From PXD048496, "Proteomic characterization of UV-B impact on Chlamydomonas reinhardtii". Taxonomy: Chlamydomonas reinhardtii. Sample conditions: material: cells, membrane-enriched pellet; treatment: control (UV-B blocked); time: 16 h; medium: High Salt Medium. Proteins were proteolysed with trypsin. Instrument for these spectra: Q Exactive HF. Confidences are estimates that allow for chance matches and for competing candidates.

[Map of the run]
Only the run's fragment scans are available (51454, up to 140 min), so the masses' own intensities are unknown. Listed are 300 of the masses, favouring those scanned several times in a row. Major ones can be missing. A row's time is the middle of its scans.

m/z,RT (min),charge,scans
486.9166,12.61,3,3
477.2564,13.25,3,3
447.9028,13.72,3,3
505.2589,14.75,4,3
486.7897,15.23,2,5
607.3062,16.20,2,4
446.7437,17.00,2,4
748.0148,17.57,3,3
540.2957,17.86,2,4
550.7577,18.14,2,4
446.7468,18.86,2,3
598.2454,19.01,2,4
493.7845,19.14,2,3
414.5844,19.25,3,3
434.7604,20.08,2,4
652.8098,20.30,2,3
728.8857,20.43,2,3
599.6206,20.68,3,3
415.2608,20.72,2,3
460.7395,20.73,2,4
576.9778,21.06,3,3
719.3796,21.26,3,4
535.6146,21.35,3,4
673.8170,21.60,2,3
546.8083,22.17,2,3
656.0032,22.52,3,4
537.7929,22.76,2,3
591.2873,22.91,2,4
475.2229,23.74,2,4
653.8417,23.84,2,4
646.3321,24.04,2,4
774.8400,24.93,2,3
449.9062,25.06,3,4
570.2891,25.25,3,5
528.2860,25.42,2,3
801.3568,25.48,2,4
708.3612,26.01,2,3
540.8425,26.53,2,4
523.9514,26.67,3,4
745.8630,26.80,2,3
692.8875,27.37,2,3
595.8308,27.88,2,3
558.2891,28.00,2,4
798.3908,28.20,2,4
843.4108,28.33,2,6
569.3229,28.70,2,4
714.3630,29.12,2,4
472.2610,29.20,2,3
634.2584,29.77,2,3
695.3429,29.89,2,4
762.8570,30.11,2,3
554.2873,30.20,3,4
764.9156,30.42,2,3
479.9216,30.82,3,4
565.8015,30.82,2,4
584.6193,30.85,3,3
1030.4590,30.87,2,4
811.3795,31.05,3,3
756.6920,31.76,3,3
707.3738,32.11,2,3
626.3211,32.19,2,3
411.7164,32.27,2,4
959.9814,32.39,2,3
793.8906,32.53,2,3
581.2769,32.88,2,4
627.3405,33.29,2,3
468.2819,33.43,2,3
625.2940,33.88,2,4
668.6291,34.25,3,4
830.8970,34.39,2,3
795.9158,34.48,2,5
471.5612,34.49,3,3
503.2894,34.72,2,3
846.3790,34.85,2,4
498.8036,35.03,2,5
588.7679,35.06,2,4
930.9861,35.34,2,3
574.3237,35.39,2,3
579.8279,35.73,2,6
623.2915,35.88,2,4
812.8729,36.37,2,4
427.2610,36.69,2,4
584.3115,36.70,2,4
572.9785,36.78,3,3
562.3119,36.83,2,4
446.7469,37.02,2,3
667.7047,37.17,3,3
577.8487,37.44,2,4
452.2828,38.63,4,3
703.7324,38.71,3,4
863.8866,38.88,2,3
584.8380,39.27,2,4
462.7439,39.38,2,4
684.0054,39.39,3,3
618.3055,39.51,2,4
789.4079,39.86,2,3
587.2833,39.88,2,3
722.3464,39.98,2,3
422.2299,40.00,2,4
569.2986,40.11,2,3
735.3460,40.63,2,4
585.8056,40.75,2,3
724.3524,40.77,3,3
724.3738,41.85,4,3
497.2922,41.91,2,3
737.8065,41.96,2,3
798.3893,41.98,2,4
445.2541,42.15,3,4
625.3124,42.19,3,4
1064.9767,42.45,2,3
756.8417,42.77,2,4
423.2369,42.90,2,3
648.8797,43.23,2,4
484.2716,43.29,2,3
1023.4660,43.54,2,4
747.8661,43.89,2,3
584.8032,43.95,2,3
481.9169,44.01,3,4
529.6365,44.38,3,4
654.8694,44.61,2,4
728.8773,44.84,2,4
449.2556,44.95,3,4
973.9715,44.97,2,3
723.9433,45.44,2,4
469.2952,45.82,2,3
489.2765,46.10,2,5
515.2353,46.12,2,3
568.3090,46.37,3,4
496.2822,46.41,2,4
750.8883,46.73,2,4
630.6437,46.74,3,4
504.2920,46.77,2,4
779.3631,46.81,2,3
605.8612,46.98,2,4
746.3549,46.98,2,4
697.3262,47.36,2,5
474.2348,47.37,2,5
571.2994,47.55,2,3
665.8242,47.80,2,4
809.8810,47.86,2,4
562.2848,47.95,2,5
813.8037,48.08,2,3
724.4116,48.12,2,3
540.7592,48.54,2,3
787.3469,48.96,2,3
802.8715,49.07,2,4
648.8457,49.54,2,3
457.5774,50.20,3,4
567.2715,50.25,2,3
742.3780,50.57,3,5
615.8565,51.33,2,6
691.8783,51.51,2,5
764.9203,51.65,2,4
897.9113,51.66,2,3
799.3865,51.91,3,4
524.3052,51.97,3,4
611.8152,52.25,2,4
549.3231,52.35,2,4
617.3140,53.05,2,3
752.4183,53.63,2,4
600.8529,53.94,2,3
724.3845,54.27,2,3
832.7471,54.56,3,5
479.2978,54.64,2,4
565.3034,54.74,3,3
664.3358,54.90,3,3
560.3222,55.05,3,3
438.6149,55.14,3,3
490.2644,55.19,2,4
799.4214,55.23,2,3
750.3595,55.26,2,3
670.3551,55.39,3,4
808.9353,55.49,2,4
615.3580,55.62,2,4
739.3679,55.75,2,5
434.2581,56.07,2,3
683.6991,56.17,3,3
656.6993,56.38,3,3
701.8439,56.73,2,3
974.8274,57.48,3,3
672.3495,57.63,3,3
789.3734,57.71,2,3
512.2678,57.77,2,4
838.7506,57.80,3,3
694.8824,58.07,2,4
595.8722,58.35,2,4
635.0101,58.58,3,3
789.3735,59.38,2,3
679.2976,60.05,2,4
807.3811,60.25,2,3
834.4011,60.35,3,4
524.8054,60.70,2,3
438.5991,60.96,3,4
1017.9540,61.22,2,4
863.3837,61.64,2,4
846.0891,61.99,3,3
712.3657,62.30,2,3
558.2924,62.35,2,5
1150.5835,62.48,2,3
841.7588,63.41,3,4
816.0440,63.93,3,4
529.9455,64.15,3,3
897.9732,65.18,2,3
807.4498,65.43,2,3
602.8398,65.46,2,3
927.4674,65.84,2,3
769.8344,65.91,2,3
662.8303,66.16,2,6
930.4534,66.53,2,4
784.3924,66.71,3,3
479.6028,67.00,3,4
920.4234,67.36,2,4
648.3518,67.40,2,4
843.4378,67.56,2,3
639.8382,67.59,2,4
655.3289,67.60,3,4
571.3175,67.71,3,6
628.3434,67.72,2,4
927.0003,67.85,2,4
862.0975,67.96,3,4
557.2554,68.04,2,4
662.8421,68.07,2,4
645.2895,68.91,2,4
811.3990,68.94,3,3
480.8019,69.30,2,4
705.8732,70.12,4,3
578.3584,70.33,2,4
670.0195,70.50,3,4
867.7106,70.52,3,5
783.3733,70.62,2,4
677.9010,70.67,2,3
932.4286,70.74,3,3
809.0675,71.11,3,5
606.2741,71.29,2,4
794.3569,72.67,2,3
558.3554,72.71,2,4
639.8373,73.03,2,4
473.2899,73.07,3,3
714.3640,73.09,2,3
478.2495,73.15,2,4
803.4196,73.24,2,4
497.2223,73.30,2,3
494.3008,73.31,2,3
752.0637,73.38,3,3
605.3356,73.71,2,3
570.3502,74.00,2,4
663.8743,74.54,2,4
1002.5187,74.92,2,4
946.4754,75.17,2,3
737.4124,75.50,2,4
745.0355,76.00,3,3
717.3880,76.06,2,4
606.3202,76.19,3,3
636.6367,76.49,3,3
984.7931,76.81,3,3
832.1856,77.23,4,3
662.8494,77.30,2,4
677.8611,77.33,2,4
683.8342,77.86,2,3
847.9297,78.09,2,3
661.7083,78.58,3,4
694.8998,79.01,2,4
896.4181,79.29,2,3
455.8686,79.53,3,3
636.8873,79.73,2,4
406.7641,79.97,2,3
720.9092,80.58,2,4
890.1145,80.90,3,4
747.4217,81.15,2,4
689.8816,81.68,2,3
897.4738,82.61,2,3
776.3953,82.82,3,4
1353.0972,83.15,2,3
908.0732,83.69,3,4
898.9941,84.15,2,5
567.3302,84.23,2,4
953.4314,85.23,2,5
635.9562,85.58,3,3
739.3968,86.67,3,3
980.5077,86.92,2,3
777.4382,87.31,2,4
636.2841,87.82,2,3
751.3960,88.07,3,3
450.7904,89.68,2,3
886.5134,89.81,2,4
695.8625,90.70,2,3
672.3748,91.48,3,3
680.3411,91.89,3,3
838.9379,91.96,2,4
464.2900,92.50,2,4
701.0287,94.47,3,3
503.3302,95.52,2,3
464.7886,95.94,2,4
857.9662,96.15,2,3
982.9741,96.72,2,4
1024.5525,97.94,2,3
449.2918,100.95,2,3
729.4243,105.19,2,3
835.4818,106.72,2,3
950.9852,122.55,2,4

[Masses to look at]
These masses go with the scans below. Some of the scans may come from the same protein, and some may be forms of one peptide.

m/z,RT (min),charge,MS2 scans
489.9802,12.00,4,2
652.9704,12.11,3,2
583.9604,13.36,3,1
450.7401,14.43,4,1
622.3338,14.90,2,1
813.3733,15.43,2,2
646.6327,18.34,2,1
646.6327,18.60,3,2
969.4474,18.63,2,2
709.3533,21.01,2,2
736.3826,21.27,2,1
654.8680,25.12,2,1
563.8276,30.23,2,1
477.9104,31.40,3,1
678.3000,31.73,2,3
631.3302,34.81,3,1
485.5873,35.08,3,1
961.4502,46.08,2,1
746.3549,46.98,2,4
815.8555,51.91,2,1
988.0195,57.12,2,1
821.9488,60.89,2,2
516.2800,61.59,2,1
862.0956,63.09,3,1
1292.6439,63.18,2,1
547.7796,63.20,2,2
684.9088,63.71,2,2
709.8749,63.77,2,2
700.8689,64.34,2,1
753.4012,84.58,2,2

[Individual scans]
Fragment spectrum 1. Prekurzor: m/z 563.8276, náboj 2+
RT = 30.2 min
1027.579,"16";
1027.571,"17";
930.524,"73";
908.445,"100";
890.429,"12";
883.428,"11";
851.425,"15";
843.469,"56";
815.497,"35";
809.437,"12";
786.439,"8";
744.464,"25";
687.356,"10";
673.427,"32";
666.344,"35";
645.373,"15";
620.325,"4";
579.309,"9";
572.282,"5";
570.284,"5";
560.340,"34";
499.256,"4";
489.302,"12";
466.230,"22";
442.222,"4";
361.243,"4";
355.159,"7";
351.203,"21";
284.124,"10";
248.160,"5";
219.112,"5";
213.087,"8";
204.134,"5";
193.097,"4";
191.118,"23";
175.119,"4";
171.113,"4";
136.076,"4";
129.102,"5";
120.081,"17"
Top candidate: VPDAALAGALTK
How sure: very strong
Other candidates: n/a
Fragment annotation:
mz,ion
930.524,y10
815.497,y9
560.340,y6
673.427,y7
744.464,y8
1027.579,y11
489.302,y5
284.124,int PDA
355.159,int PDAA
129.102,y1-H2O
248.160,y2
361.243,y3
Looks chimeric with: AFGGQSLDFGK, 2+, precursor 563.78. Ions: y2 204.134, b2 219.112, y3 351.203, y4 466.230, y5 579.309, y6 666.344, y8 851.425, y9 908.445

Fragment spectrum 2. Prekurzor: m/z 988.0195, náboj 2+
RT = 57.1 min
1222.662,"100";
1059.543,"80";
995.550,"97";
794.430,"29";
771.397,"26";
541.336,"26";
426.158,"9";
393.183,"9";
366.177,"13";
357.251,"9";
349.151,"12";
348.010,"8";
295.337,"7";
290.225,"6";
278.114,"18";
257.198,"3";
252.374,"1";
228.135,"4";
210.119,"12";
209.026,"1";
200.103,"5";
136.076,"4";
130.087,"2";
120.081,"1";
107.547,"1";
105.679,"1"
Top candidate: YNAQLVNIGSM(ox)NLPSPIK
How sure: strong
Other candidates: n/a
Fragment annotation:
mz,ion
995.550,y10-CH4SO
1059.543,y10
541.336,y5
278.114,b2
349.151,b3
357.251,y3
136.076,immonium Y
130.087,y1-NH3

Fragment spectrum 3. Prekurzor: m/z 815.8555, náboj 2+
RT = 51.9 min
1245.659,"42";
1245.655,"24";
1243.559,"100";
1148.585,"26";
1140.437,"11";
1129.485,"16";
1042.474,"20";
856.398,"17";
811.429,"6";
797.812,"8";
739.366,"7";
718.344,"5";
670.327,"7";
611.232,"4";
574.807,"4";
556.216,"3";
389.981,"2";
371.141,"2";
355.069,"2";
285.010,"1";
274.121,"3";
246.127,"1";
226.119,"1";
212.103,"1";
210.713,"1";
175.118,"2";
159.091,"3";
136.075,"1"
Top candidate: NSWGGSWGEQGYFR
How sure: strong
Other candidates: n/a
Fragment annotation:
mz,ion
1243.559,y11
1042.474,y8
856.398,y7
1129.485,y9
670.327,y5
159.091,immonium W
274.121,int SW
371.141,b3-NH3
175.118,y1
136.075,immonium Y

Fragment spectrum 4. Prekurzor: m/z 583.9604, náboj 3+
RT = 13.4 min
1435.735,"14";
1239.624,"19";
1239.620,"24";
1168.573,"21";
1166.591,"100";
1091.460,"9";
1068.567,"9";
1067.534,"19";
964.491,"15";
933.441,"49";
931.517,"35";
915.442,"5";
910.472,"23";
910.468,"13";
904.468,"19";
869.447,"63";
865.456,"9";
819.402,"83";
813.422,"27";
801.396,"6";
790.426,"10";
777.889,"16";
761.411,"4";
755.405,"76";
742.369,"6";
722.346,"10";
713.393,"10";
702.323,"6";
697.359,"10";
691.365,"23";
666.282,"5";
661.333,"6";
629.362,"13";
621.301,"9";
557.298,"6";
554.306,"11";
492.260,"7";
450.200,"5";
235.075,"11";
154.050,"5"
Top candidate: ENAPVATYNVHEHLR
How sure: very strong
Other candidates: n/a
Fragment annotation:
mz,ion
691.365,y5
1168.573,y9
904.468,y7
1239.624,y10
1067.534,y8
1435.735,y12
554.306,y4
790.426,y6
661.333,y11-NH3^2

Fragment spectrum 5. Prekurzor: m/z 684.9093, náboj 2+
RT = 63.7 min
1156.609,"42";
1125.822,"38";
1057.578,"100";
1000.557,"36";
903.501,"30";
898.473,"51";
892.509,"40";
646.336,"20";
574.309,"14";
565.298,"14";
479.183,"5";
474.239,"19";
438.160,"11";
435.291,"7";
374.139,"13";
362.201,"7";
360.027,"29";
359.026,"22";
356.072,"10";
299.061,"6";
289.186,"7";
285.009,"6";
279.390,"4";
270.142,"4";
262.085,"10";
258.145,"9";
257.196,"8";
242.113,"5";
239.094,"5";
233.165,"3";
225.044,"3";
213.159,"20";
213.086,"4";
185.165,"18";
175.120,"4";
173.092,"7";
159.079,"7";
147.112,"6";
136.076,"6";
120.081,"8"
Top candidate: LVVGPSLDLLSQK
How sure: very strong
Other candidates: n/a
Fragment annotation:
mz,ion
1057.578,y10
1000.557,y9
903.501,y8
213.159,b2
185.165,a2
258.145,y2-NH3
362.201,y3
147.112,y1
242.113,int GPS

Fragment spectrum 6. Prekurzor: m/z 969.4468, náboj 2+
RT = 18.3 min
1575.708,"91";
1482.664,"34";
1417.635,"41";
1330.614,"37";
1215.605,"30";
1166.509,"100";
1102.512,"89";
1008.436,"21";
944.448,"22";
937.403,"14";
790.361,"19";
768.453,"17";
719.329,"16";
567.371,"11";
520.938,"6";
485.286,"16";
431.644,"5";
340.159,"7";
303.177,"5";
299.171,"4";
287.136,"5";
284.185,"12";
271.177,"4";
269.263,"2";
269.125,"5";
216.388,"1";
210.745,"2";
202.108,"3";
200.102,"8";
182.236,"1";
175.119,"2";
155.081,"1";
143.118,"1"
Top candidate: GAAVSASDISAAM(ox)ASEAEQR
How sure: strong
Other candidates: n/a
Fragment annotation:
mz,ion
1166.509,y11
1102.512,y11-CH4SO
1417.635,b16-H2O
1330.614,y13-CH4SO
1008.436,y9
790.361,y7
719.329,y6
937.403,y8
200.102,b3
303.177,y2
299.171,b4
271.177,a4
175.119,y1

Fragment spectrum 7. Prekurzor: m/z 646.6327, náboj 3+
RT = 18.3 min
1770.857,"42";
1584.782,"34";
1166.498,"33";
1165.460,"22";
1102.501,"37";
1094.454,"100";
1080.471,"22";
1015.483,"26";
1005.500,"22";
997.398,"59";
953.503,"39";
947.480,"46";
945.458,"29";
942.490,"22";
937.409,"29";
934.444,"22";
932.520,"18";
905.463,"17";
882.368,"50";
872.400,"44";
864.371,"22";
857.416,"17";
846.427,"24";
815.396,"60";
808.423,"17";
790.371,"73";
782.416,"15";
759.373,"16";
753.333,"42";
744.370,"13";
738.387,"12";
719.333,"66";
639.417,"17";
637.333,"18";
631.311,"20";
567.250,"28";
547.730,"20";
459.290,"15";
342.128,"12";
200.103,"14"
Same neutral mass as scan 6, at another charge and at about the same time. The peaks in common include scan 6's b3, y6, y7, y8 and y11.
Top candidate: GAAVSASDISAAM(ox)ASEAEQR
How sure: strong
Other candidates: n/a
Fragment annotation:
mz,ion
790.371,y7
719.333,y6
1166.498,y11
937.409,y8
1015.483,y10-CH4SO
200.103,b3

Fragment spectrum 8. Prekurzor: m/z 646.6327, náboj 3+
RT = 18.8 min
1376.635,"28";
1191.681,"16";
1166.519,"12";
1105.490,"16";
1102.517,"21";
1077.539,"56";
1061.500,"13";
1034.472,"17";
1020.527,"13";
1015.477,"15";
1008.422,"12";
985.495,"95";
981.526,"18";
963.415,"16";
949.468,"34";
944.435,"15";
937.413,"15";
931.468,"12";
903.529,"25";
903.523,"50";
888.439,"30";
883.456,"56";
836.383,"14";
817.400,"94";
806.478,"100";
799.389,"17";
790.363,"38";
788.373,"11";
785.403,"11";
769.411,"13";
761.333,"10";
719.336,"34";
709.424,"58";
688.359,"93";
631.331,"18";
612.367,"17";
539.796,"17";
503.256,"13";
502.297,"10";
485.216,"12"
The same precursor as scan 7. The peaks in common include scan 7's y6, y7, y8 and y11.
Top candidate: GAAVSASDISAAM(ox)ASEAEQR
How sure: strong
Other candidates: n/a
Fragment annotation:
mz,ion
790.363,y7
719.336,y6
1376.635,y13-H2O
1102.517,y11-CH4SO
937.413,y8
1015.477,y10-CH4SO
503.256,y4
1166.519,y11
1008.422,y9

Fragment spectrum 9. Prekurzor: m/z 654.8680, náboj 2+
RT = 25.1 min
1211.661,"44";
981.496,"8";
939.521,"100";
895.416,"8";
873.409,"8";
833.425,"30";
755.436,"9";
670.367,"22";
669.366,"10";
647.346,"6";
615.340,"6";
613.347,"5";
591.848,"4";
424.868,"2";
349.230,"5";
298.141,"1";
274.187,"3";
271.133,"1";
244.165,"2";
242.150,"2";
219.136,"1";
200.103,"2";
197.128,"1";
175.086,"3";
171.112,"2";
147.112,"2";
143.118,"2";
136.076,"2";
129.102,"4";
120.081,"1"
Top candidate: AVAQPSPVEALAR
How sure: strong
Other candidates: n/a
Fragment annotation:
mz,ion
939.521,y9
755.436,y7
171.112,b2
242.150,b3
143.118,a2

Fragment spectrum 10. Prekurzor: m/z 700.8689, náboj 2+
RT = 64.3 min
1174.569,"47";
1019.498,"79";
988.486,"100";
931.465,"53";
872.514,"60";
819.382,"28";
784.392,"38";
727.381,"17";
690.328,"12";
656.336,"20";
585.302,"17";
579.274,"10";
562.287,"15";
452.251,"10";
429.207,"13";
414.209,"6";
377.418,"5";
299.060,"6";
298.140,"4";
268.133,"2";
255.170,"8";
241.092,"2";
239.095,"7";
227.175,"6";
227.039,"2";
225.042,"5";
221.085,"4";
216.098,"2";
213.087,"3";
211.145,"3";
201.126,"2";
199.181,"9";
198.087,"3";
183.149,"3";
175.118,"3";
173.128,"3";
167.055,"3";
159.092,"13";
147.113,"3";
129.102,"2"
Top candidate: LLWGFGAAGVQD(-h2o)GK
How sure: strong
Other candidates: n/a
Fragment annotation:
mz,ion
988.486,y11
931.465,y10
1174.569,y12
784.392,y9
656.336,y7
585.302,y6
727.381,y8
159.092,immonium W
429.207,y4
579.274,y12-NH3^2
199.181,a2
227.175,b2
147.113,y1
129.102,y1-H2O

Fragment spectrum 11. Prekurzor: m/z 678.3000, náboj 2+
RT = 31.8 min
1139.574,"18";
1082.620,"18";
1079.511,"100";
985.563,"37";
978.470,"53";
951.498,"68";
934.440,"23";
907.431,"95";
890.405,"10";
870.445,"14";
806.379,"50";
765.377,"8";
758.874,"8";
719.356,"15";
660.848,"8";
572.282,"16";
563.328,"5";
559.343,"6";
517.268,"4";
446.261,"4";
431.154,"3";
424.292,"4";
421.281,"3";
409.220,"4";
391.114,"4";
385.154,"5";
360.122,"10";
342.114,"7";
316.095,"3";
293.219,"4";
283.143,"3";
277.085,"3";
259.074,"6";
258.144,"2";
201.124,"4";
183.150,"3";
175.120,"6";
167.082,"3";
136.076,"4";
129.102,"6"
Top candidate: EM(ox)TATSFYFSR
How sure: very strong
Other candidates: n/a
Fragment annotation:
mz,ion
1079.511,y9
907.431,y7
978.470,y8
806.379,y6
572.282,y4
719.356,y5
890.405,y7-NH3
360.122,b3-H2O
175.120,y1
259.074,b2-H2O
409.220,y3
136.076,immonium Y
277.085,b2
431.154,b4-H2O

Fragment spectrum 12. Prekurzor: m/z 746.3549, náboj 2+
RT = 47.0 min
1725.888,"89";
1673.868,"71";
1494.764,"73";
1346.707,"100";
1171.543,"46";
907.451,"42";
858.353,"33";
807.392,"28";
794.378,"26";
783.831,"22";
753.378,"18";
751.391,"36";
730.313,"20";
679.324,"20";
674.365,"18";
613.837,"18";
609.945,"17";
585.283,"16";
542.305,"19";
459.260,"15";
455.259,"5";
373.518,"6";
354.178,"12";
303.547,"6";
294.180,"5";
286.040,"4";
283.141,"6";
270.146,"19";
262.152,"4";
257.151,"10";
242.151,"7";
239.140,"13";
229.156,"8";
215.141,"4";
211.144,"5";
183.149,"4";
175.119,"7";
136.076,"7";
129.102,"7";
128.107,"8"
Top candidate: none found

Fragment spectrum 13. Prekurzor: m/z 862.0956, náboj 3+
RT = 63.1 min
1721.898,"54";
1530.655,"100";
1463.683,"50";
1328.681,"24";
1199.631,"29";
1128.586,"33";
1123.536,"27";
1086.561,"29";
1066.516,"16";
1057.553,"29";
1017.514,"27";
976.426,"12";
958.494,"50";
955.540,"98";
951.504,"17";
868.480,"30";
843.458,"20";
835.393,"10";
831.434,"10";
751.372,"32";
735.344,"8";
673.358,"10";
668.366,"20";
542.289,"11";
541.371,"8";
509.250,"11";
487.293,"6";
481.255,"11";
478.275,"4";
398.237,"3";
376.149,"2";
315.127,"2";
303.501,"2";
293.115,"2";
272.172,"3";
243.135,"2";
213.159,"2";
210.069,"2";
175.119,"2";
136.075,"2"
Top candidate: (pyro)-QTDRPAVSIDGYEDVPTSEPALLK
How sure: strong
Other candidates: n/a
Fragment annotation:
mz,ion
1530.655,b14
955.540,y9
751.372,b7
1123.536,b11
1066.516,b10
541.371,y5
478.275,y9^2
136.075,immonium Y
293.115,int YE

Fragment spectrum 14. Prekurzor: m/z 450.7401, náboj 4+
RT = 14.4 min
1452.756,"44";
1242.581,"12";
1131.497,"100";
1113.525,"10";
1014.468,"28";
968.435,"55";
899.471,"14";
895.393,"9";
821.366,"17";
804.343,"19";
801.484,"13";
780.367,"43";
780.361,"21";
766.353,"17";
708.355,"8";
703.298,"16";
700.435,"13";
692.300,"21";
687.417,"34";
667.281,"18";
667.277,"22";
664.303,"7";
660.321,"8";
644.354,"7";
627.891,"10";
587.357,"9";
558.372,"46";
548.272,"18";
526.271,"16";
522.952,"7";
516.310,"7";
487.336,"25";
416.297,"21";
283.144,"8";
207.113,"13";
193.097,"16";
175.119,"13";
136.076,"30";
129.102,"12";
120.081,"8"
Top candidate: AYLHREEDVEAALKR
How sure: very strong
Other candidates: n/a
Fragment annotation:
mz,ion
558.372,y5
1452.756,y12
687.417,y6
136.076,immonium Y
1014.468,b8
487.336,y4
416.297,y3
548.272,b9-H2O^2
175.119,y1
207.113,a2
1242.581,b10
1113.525,b9

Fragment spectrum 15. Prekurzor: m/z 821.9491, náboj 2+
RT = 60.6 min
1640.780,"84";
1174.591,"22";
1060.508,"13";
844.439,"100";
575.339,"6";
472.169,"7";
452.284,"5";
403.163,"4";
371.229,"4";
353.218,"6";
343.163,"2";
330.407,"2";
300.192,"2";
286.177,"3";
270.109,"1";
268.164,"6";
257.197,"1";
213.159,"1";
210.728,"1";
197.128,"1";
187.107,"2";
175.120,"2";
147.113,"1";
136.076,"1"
Top candidate: VSVLAITDPGDSDIIK
How sure: strong
Other candidates: n/a
Fragment annotation:
mz,ion
844.439,y8
1060.508,y10
472.169,int PGDSD
268.164,b3-H2O
575.339,y5
452.284,b5-H2O
371.229,int SVLA
286.177,b3
300.192,int SVL
187.107,b2
213.159,int VL
270.109,int DPG
147.113,y1

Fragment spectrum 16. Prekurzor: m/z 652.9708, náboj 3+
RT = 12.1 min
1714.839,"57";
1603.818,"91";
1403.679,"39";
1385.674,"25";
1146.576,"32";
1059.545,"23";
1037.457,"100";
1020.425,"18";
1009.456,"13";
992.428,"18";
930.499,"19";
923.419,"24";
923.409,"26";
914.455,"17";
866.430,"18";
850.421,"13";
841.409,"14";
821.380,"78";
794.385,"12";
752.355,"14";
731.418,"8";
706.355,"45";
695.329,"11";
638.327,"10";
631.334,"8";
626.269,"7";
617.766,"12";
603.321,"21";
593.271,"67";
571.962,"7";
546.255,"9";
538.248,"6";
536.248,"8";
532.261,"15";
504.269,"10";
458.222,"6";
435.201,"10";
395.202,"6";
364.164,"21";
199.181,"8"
Top candidate: TGVHHYGGNNVDLGTAC(cam)GK
How sure: very strong
Other candidates: n/a
Fragment annotation:
mz,ion
1037.457,b10
821.380,y8
593.271,y6
706.355,y7
923.409,b9
364.164,y3
1020.425,b10-NH3
532.261,b5
1009.456,a10
617.766,b12-NH3^2
695.329,b6
435.201,y4
504.269,a5
536.248,y5
395.202,b4

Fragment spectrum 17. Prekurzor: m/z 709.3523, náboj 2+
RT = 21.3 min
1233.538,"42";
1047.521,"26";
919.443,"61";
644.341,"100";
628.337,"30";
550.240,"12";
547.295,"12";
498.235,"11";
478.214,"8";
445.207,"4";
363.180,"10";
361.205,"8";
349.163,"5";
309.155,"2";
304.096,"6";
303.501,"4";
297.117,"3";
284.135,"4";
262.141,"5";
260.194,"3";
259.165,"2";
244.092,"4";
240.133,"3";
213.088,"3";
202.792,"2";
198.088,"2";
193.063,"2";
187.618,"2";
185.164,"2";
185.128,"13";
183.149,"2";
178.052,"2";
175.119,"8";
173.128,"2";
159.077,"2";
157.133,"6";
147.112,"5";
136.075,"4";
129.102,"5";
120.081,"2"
Top candidate: IAADGASSTPWVDK
How sure: very strong
Other candidates: n/a
Fragment annotation:
mz,ion
644.341,y5
919.443,y8
1047.521,y10
185.128,b2
547.295,y4
498.235,int PWVD
361.205,y3
157.133,a2
129.102,y1-H2O
262.141,y2
147.112,y1
244.092,int ADG
159.077,int AS

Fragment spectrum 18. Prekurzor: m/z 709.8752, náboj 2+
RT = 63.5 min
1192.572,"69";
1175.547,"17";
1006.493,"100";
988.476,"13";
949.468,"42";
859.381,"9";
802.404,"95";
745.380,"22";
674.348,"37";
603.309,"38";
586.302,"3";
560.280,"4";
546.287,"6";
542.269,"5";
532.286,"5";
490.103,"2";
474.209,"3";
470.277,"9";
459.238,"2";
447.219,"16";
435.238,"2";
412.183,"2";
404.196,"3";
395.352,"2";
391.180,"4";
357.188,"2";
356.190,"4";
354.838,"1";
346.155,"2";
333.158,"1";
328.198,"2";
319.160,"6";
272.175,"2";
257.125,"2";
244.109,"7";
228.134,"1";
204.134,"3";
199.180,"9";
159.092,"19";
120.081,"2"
Relative to scan 10, this peptide measures about 18.01 Da heavier. Shifted by that mass: scan 10's y4 to 447.219, y6 to 603.309, y7 to 674.348, y8 to 745.380, y9 to 802.404.
Top candidate: LLWGFGAAGVQDGK
How sure: very strong
Other candidates: n/a
Fragment annotation:
mz,ion
1006.493,y11
802.404,y9
1192.572,y12
949.468,y10
603.309,y6
674.348,y7
745.380,y8
159.092,immonium W
1175.547,y12-NH3
447.219,y4
988.476,y11-H2O
199.180,a2
470.277,b4
244.109,int WG
546.287,y5
319.160,y3
356.190,int AGVQ
204.134,y2
120.081,immonium F
257.125,int GAAG
228.134,int VQ

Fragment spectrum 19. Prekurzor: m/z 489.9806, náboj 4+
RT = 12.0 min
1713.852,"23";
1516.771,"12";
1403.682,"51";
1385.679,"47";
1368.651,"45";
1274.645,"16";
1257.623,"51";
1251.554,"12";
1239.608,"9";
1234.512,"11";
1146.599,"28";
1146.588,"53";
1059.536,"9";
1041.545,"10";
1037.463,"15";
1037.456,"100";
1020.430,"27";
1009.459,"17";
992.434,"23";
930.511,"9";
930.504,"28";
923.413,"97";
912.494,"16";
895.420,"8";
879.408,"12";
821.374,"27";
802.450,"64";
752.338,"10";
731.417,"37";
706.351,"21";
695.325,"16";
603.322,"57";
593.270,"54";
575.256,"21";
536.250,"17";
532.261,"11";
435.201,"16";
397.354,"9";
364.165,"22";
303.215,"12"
Same neutral mass as scan 16, in a different charge state and at about the same time. Recurring here: scan 16's b9, b10, y3, y4, y5, y6, y7 and y8.
Top candidate: TGVHHYGGNNVDLGTAC(cam)GK
How sure: very strong
Other candidates: n/a
Fragment annotation:
mz,ion
1037.456,b10
923.413,b9
593.270,y6
821.374,y8
1020.430,b10-NH3
364.165,y3
706.351,y7
575.256,y6-H2O
1009.459,a10
536.250,y5
695.325,b6
435.201,y4
1251.554,b12
532.261,b5
1234.512,b12-NH3
752.338,b7
895.420,a9

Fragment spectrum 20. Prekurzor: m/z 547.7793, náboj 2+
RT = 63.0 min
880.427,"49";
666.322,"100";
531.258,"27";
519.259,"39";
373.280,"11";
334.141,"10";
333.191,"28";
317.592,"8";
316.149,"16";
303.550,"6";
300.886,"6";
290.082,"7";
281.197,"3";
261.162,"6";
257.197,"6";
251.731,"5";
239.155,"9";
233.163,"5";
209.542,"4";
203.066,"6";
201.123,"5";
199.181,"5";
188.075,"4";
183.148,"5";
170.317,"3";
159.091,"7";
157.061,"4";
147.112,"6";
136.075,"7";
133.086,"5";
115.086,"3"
Top candidate: SDLLFGEWK
How sure: very strong
Other candidates: n/a
Fragment annotation:
mz,ion
666.322,y5
519.259,y4
333.191,y2
316.149,b3
334.141,int FGE
159.091,immonium W
203.066,b2
147.112,y1

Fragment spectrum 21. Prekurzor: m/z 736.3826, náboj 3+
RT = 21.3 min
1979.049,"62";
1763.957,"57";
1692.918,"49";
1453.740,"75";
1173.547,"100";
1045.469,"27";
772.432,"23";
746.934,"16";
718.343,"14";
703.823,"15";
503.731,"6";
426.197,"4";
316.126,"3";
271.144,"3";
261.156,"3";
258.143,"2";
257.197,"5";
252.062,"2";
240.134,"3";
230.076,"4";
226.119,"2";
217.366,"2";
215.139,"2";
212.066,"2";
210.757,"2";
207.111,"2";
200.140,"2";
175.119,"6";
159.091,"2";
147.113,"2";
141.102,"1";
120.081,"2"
Top candidate: NNGGTANSPRPNALANSPVSLR
How sure: weak
Other candidates: n/a
Fragment annotation:
mz,ion
1979.049,y20
1763.957,y17
1692.918,y16
772.432,y7
175.119,y1
212.066,b2-NH3

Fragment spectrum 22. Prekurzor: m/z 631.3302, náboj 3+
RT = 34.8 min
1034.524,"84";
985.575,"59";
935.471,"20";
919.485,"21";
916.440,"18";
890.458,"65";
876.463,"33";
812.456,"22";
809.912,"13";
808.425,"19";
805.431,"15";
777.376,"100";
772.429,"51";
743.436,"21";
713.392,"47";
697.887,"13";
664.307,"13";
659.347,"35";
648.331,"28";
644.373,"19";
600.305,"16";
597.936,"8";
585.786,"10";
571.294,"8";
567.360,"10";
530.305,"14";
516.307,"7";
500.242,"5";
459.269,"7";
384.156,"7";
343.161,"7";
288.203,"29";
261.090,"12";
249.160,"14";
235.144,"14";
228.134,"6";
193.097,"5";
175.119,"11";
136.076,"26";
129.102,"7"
Top candidate: IYGETDEVNKVQLDIR
How sure: strong
Other candidates: n/a
Fragment annotation:
mz,ion
985.575,y8
288.203,y2
136.076,immonium Y
743.436,y6
808.425,y14^2
644.373,y5
249.160,a2
175.119,y1
516.307,y4
Looks chimeric with: LNDFLEAGQVR, 2+, precursor 631.33. Ions: b2 228.134, b3 343.161, y4 459.269, y5 530.305, y6 659.347, y7 772.429, y9 1034.524

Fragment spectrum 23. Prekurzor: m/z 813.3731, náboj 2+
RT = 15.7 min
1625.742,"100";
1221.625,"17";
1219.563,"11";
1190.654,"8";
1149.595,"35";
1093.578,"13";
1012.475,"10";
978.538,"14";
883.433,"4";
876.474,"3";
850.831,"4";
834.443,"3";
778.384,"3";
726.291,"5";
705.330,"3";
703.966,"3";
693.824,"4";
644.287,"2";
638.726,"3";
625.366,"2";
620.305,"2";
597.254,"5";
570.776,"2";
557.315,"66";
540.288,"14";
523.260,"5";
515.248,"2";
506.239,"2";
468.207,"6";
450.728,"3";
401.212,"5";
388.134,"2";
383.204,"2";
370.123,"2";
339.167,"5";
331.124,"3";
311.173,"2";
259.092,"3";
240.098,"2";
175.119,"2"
Top candidate: (pyro)-QQVEEEVEDPRER
How sure: strong
Other candidates: n/a
Fragment annotation:
mz,ion
1625.742,p
557.315,y4
540.288,y4-NH3
1012.475,y8-NH3
468.207,b4
339.167,b3
726.291,b6
597.254,b5
693.824,y11^2
883.433,y7-NH3
450.728,y7^2
388.134,int EEE
311.173,a3
644.287,y10^2
175.119,y1
383.204,int PRE
515.248,y8^2
506.239,y8-H2O^2
240.098,b2
570.776,y9-H2O^2
370.123,int EEE-H2O

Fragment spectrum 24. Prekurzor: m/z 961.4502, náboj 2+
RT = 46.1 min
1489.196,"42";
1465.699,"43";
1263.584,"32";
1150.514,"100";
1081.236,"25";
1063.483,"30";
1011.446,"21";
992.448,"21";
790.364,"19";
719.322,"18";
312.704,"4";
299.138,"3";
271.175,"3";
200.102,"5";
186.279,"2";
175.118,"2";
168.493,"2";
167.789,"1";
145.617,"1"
Compared with scan 7, this peptide measures about 15.99 Da lighter. Recurring here: that scan's b3, y6 and y7. Shifted by that mass: scan 7's y11 to 1150.514.
Top candidate: GAAVSASDISAAMASEAEQR
How sure: strong
Other candidates: n/a
Fragment annotation:
mz,ion
1150.514,y11
1263.584,y12
1063.483,y10
992.448,y9
790.364,y7
719.322,y6
200.102,b3
175.118,y1

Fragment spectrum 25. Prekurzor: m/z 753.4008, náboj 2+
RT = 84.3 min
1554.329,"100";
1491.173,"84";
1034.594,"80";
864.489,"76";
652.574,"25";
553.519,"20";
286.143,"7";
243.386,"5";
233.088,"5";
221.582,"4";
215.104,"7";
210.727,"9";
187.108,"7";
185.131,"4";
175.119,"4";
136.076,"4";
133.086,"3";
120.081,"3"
Top candidate: DVADAAVALAYLGTR
How sure: strong
Other candidates: n/a
Fragment annotation:
mz,ion
1034.594,y10
864.489,y8
286.143,b3
187.108,a2
215.104,b2
136.076,immonium Y
175.119,y1

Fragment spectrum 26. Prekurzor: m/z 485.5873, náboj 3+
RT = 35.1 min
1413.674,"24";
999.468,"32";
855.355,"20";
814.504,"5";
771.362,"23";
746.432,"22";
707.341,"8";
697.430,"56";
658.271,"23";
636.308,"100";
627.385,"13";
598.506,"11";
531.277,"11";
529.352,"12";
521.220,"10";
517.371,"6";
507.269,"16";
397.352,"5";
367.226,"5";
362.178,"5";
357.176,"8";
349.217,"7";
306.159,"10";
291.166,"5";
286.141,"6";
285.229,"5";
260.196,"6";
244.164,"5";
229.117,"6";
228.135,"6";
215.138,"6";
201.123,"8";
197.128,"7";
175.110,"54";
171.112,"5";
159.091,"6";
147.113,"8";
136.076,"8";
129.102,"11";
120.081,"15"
Top candidate: LTAGLDLLHDDSGK
How sure: very strong
Other candidates: n/a
Fragment annotation:
mz,ion
999.468,y9
771.362,y7
129.102,y1-H2O
521.220,y5
147.113,y1
197.128,b2-H2O
215.138,b2
291.166,y3

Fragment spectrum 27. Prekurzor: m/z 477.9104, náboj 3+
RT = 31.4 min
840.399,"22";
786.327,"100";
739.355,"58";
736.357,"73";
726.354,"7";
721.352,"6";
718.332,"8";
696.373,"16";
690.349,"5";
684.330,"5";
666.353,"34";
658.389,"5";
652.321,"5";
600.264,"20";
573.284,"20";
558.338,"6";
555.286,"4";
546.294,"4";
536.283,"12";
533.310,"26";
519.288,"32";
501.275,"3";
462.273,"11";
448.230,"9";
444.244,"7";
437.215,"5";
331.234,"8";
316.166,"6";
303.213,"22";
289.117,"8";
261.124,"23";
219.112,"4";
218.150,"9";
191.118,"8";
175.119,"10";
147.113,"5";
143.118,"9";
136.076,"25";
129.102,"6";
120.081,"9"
Top candidate: KSEVEYYAMLAK
How sure: very strong
Other candidates: n/a
Fragment annotation:
mz,ion
736.357,b6
533.310,y5
136.076,immonium Y
573.284,b5
696.373,y6
462.273,y4
218.150,y2
331.234,y3
444.244,b4
129.102,y1-H2O
316.166,int AML
147.113,y1
652.321,y11^2

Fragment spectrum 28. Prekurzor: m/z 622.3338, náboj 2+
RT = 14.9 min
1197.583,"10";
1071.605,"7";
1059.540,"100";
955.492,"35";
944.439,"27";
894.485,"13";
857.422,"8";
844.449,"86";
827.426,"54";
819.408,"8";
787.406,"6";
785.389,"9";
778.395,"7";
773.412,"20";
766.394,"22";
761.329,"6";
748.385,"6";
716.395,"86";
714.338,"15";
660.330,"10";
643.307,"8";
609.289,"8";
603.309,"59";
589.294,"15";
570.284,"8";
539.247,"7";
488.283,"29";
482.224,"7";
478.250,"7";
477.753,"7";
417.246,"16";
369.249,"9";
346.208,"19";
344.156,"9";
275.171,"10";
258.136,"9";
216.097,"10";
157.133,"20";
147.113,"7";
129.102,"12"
Top candidate: AISQQLDAAAGAK
How sure: very strong
Other candidates: n/a
Fragment annotation:
mz,ion
1059.540,y11
716.395,y8
844.449,y9
603.309,y7
827.426,b8
955.492,y10-NH3
488.283,y6
157.133,a2
346.208,y4
417.246,y5
129.102,y1-H2O
216.097,int SQ
275.171,y3
344.156,int SQQ
478.250,y10-NH3^2
147.113,y1
477.753,y10-H2O^2

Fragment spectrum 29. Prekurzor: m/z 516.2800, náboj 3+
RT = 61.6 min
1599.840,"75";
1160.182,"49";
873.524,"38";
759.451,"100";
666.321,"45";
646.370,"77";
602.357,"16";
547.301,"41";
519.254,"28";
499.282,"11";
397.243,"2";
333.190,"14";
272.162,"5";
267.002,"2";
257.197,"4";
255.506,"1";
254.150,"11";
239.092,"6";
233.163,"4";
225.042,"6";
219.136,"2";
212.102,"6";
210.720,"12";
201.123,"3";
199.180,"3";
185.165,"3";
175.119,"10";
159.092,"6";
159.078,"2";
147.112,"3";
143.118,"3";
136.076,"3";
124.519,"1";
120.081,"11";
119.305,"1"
Compared with scan 20, the neutral mass is about 452.27 Da heavier. Shared peaks include that scan's y1, y2, y4 and y5.
Top candidate: NPLKSDLLFGEWK
How sure: strong
Other candidates: n/a
Fragment annotation:
mz,ion
666.321,y5
519.254,y4
333.190,y2
120.081,immonium F
159.092,immonium W
212.102,b2
147.112,y1

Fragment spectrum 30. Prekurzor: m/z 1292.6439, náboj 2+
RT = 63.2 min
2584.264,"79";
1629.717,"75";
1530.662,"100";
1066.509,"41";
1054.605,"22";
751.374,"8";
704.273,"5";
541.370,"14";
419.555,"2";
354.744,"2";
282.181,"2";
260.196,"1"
The same neutral mass as scan 13, at another charge and at about the same time. The peaks in common include scan 13's b7, b10, b14 and y5.
Top candidate: (pyro)-QTDRPAVSIDGYEDVPTSEPALLK
How sure: strong
Other candidates: n/a
Fragment annotation:
mz,ion
1530.662,b14
2584.264,p
1629.717,b15
1066.509,b10
1054.605,y10
541.370,y5
751.374,b7
282.181,int PAL
260.196,y2

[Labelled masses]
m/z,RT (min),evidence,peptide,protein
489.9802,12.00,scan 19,TGVHHYGGNNVDLGTAC(cam)GK,Ribosomal protein eL8/eL30/eS12/Gadd45 domain-containing protein (A8ICT1)
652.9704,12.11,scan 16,TGVHHYGGNNVDLGTAC(cam)GK,Ribosomal protein eL8/eL30/eS12/Gadd45 domain-containing protein (A8ICT1)
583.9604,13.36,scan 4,ENAPVATYNVHEHLR,Serine/threonine-protein phosphatase 2A 55 kDa regulatory subunit B (A8JCR1)
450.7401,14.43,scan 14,AYLHREEDVEAALKR,Magnesium-protoporphyrin IX methyltransferase C-terminal domain-containing protein (A8JGJ6)
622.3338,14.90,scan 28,AISQQLDAAAGAK,Plastid lipid-associated protein/fibrillin conserved domain-containing protein (A0A2K3DJF7)
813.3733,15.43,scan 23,(pyro)-QQVEEEVEDPRER,Plastid lipid-associated protein/fibrillin conserved domain-containing protein (A0A2K3DJF7)
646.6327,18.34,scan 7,GAAVSASDISAAM(ox)ASEAEQR,Magnesium-protoporphyrin IX methyltransferase C-terminal domain-containing protein (A8JGJ6)
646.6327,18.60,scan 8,GAAVSASDISAAM(ox)ASEAEQR,Magnesium-protoporphyrin IX methyltransferase C-terminal domain-containing protein (A8JGJ6)
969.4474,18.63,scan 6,GAAVSASDISAAM(ox)ASEAEQR,Magnesium-protoporphyrin IX methyltransferase C-terminal domain-containing protein (A8JGJ6)
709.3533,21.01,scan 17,IAADGASSTPWVDK,Granulins domain-containing protein (A8I5R9)
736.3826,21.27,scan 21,NNGGTANSPRPNALANSPVSLR (uncertain),"Serine/threonine-protein phosphatase 2A 55 kDa regulatory subunit B (A8JCR1), if the peptide is right"
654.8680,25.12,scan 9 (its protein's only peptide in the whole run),AVAQPSPVEALAR,"Methionyl-tRNA formyltransferase, mitochondrial (A0A2K3D5I7) (rests on one peptide)"
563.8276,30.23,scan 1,VPDAALAGALTK,Uncharacterized protein (A8J4Z4)
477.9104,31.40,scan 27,KSEVEYYAMLAK,Ribosomal protein eL8/eL30/eS12/Gadd45 domain-containing protein (A8ICT1)
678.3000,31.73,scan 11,EM(ox)TATSFYFSR,Magnesium-protoporphyrin IX methyltransferase C-terminal domain-containing protein (A8JGJ6)
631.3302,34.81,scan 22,IYGETDEVNKVQLDIR,Magnesium-protoporphyrin IX methyltransferase C-terminal domain-containing protein (A8JGJ6)
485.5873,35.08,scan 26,LTAGLDLLHDDSGK,Uncharacterized protein (A0A2K3DTG8)
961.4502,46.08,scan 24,GAAVSASDISAAMASEAEQR,Magnesium-protoporphyrin IX methyltransferase C-terminal domain-containing protein (A8JGJ6)
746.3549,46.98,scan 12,unknown,-
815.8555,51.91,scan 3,NSWGGSWGEQGYFR,Granulins domain-containing protein (A8I5R9)
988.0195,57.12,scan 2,YNAQLVNIGSM(ox)NLPSPIK,CTH1
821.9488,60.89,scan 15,VSVLAITDPGDSDIIK,Ribosomal protein eL8/eL30/eS12/Gadd45 domain-containing protein (A8ICT1)
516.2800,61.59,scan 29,NPLKSDLLFGEWK,Plastid lipid-associated protein/fibrillin conserved domain-containing protein (A0A2K3DJF7)
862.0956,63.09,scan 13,(pyro)-QTDRPAVSIDGYEDVPTSEPALLK,Granulins domain-containing protein (A8I5R9)
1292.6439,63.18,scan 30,(pyro)-QTDRPAVSIDGYEDVPTSEPALLK,Granulins domain-containing protein (A8I5R9)
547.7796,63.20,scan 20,SDLLFGEWK,Plastid lipid-associated protein/fibrillin conserved domain-containing protein (A0A2K3DJF7)
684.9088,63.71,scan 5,LVVGPSLDLLSQK,Uncharacterized protein (A8ISA5)
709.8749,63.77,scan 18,LLWGFGAAGVQDGK,Uncharacterized protein (A8J4Z4)
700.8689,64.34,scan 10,LLWGFGAAGVQD(-h2o)GK,Uncharacterized protein (A8J4Z4)
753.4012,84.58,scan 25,DVADAAVALAYLGTR,Uncharacterized protein (A8J4Z4)

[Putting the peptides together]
- Scans 1, 10, 18 and 25: 3 peptides of Uncharacterized protein (CHLRE_09g415550v5, A8J4Z4). These scans cover residues 63-77, 177-190 and 224-235 of its 494 residues.
- Scans 3, 13, 17 and 30: 3 peptides of Granulins domain-containing protein (CHLRE_05g247851v5, A8I5R9). These scans cover residues 237-260, 315-328 and 422-435 of its 498 residues.
- Scans 6, 7, 8, 11, 14, 22 and 24: 4 peptides of Magnesium-protoporphyrin IX methyltransferase C-terminal domain-containing protein (CHLRE_12g498550v5, A8JGJ6). These scans cover residues 116-131, 174-193, 286-300 and 309-319 of its 326 residues.
- Scans 15, 16, 19 and 27: 3 peptides of Ribosomal protein eL8/eL30/eS12/Gadd45 domain-containing protein (CHLRE_10g420750v5, A8ICT1). These scans cover residues 58-88 and 92-107 of its 110 residues.
- Scans 20, 23, 28 and 29: 4 peptides of Plastid lipid-associated protein/fibrillin conserved domain-containing protein (CHLRE_07g325736v5, A0A2K3DJF7). These scans cover residues 110-122, 359-371 and 483-495 of its 530 residues.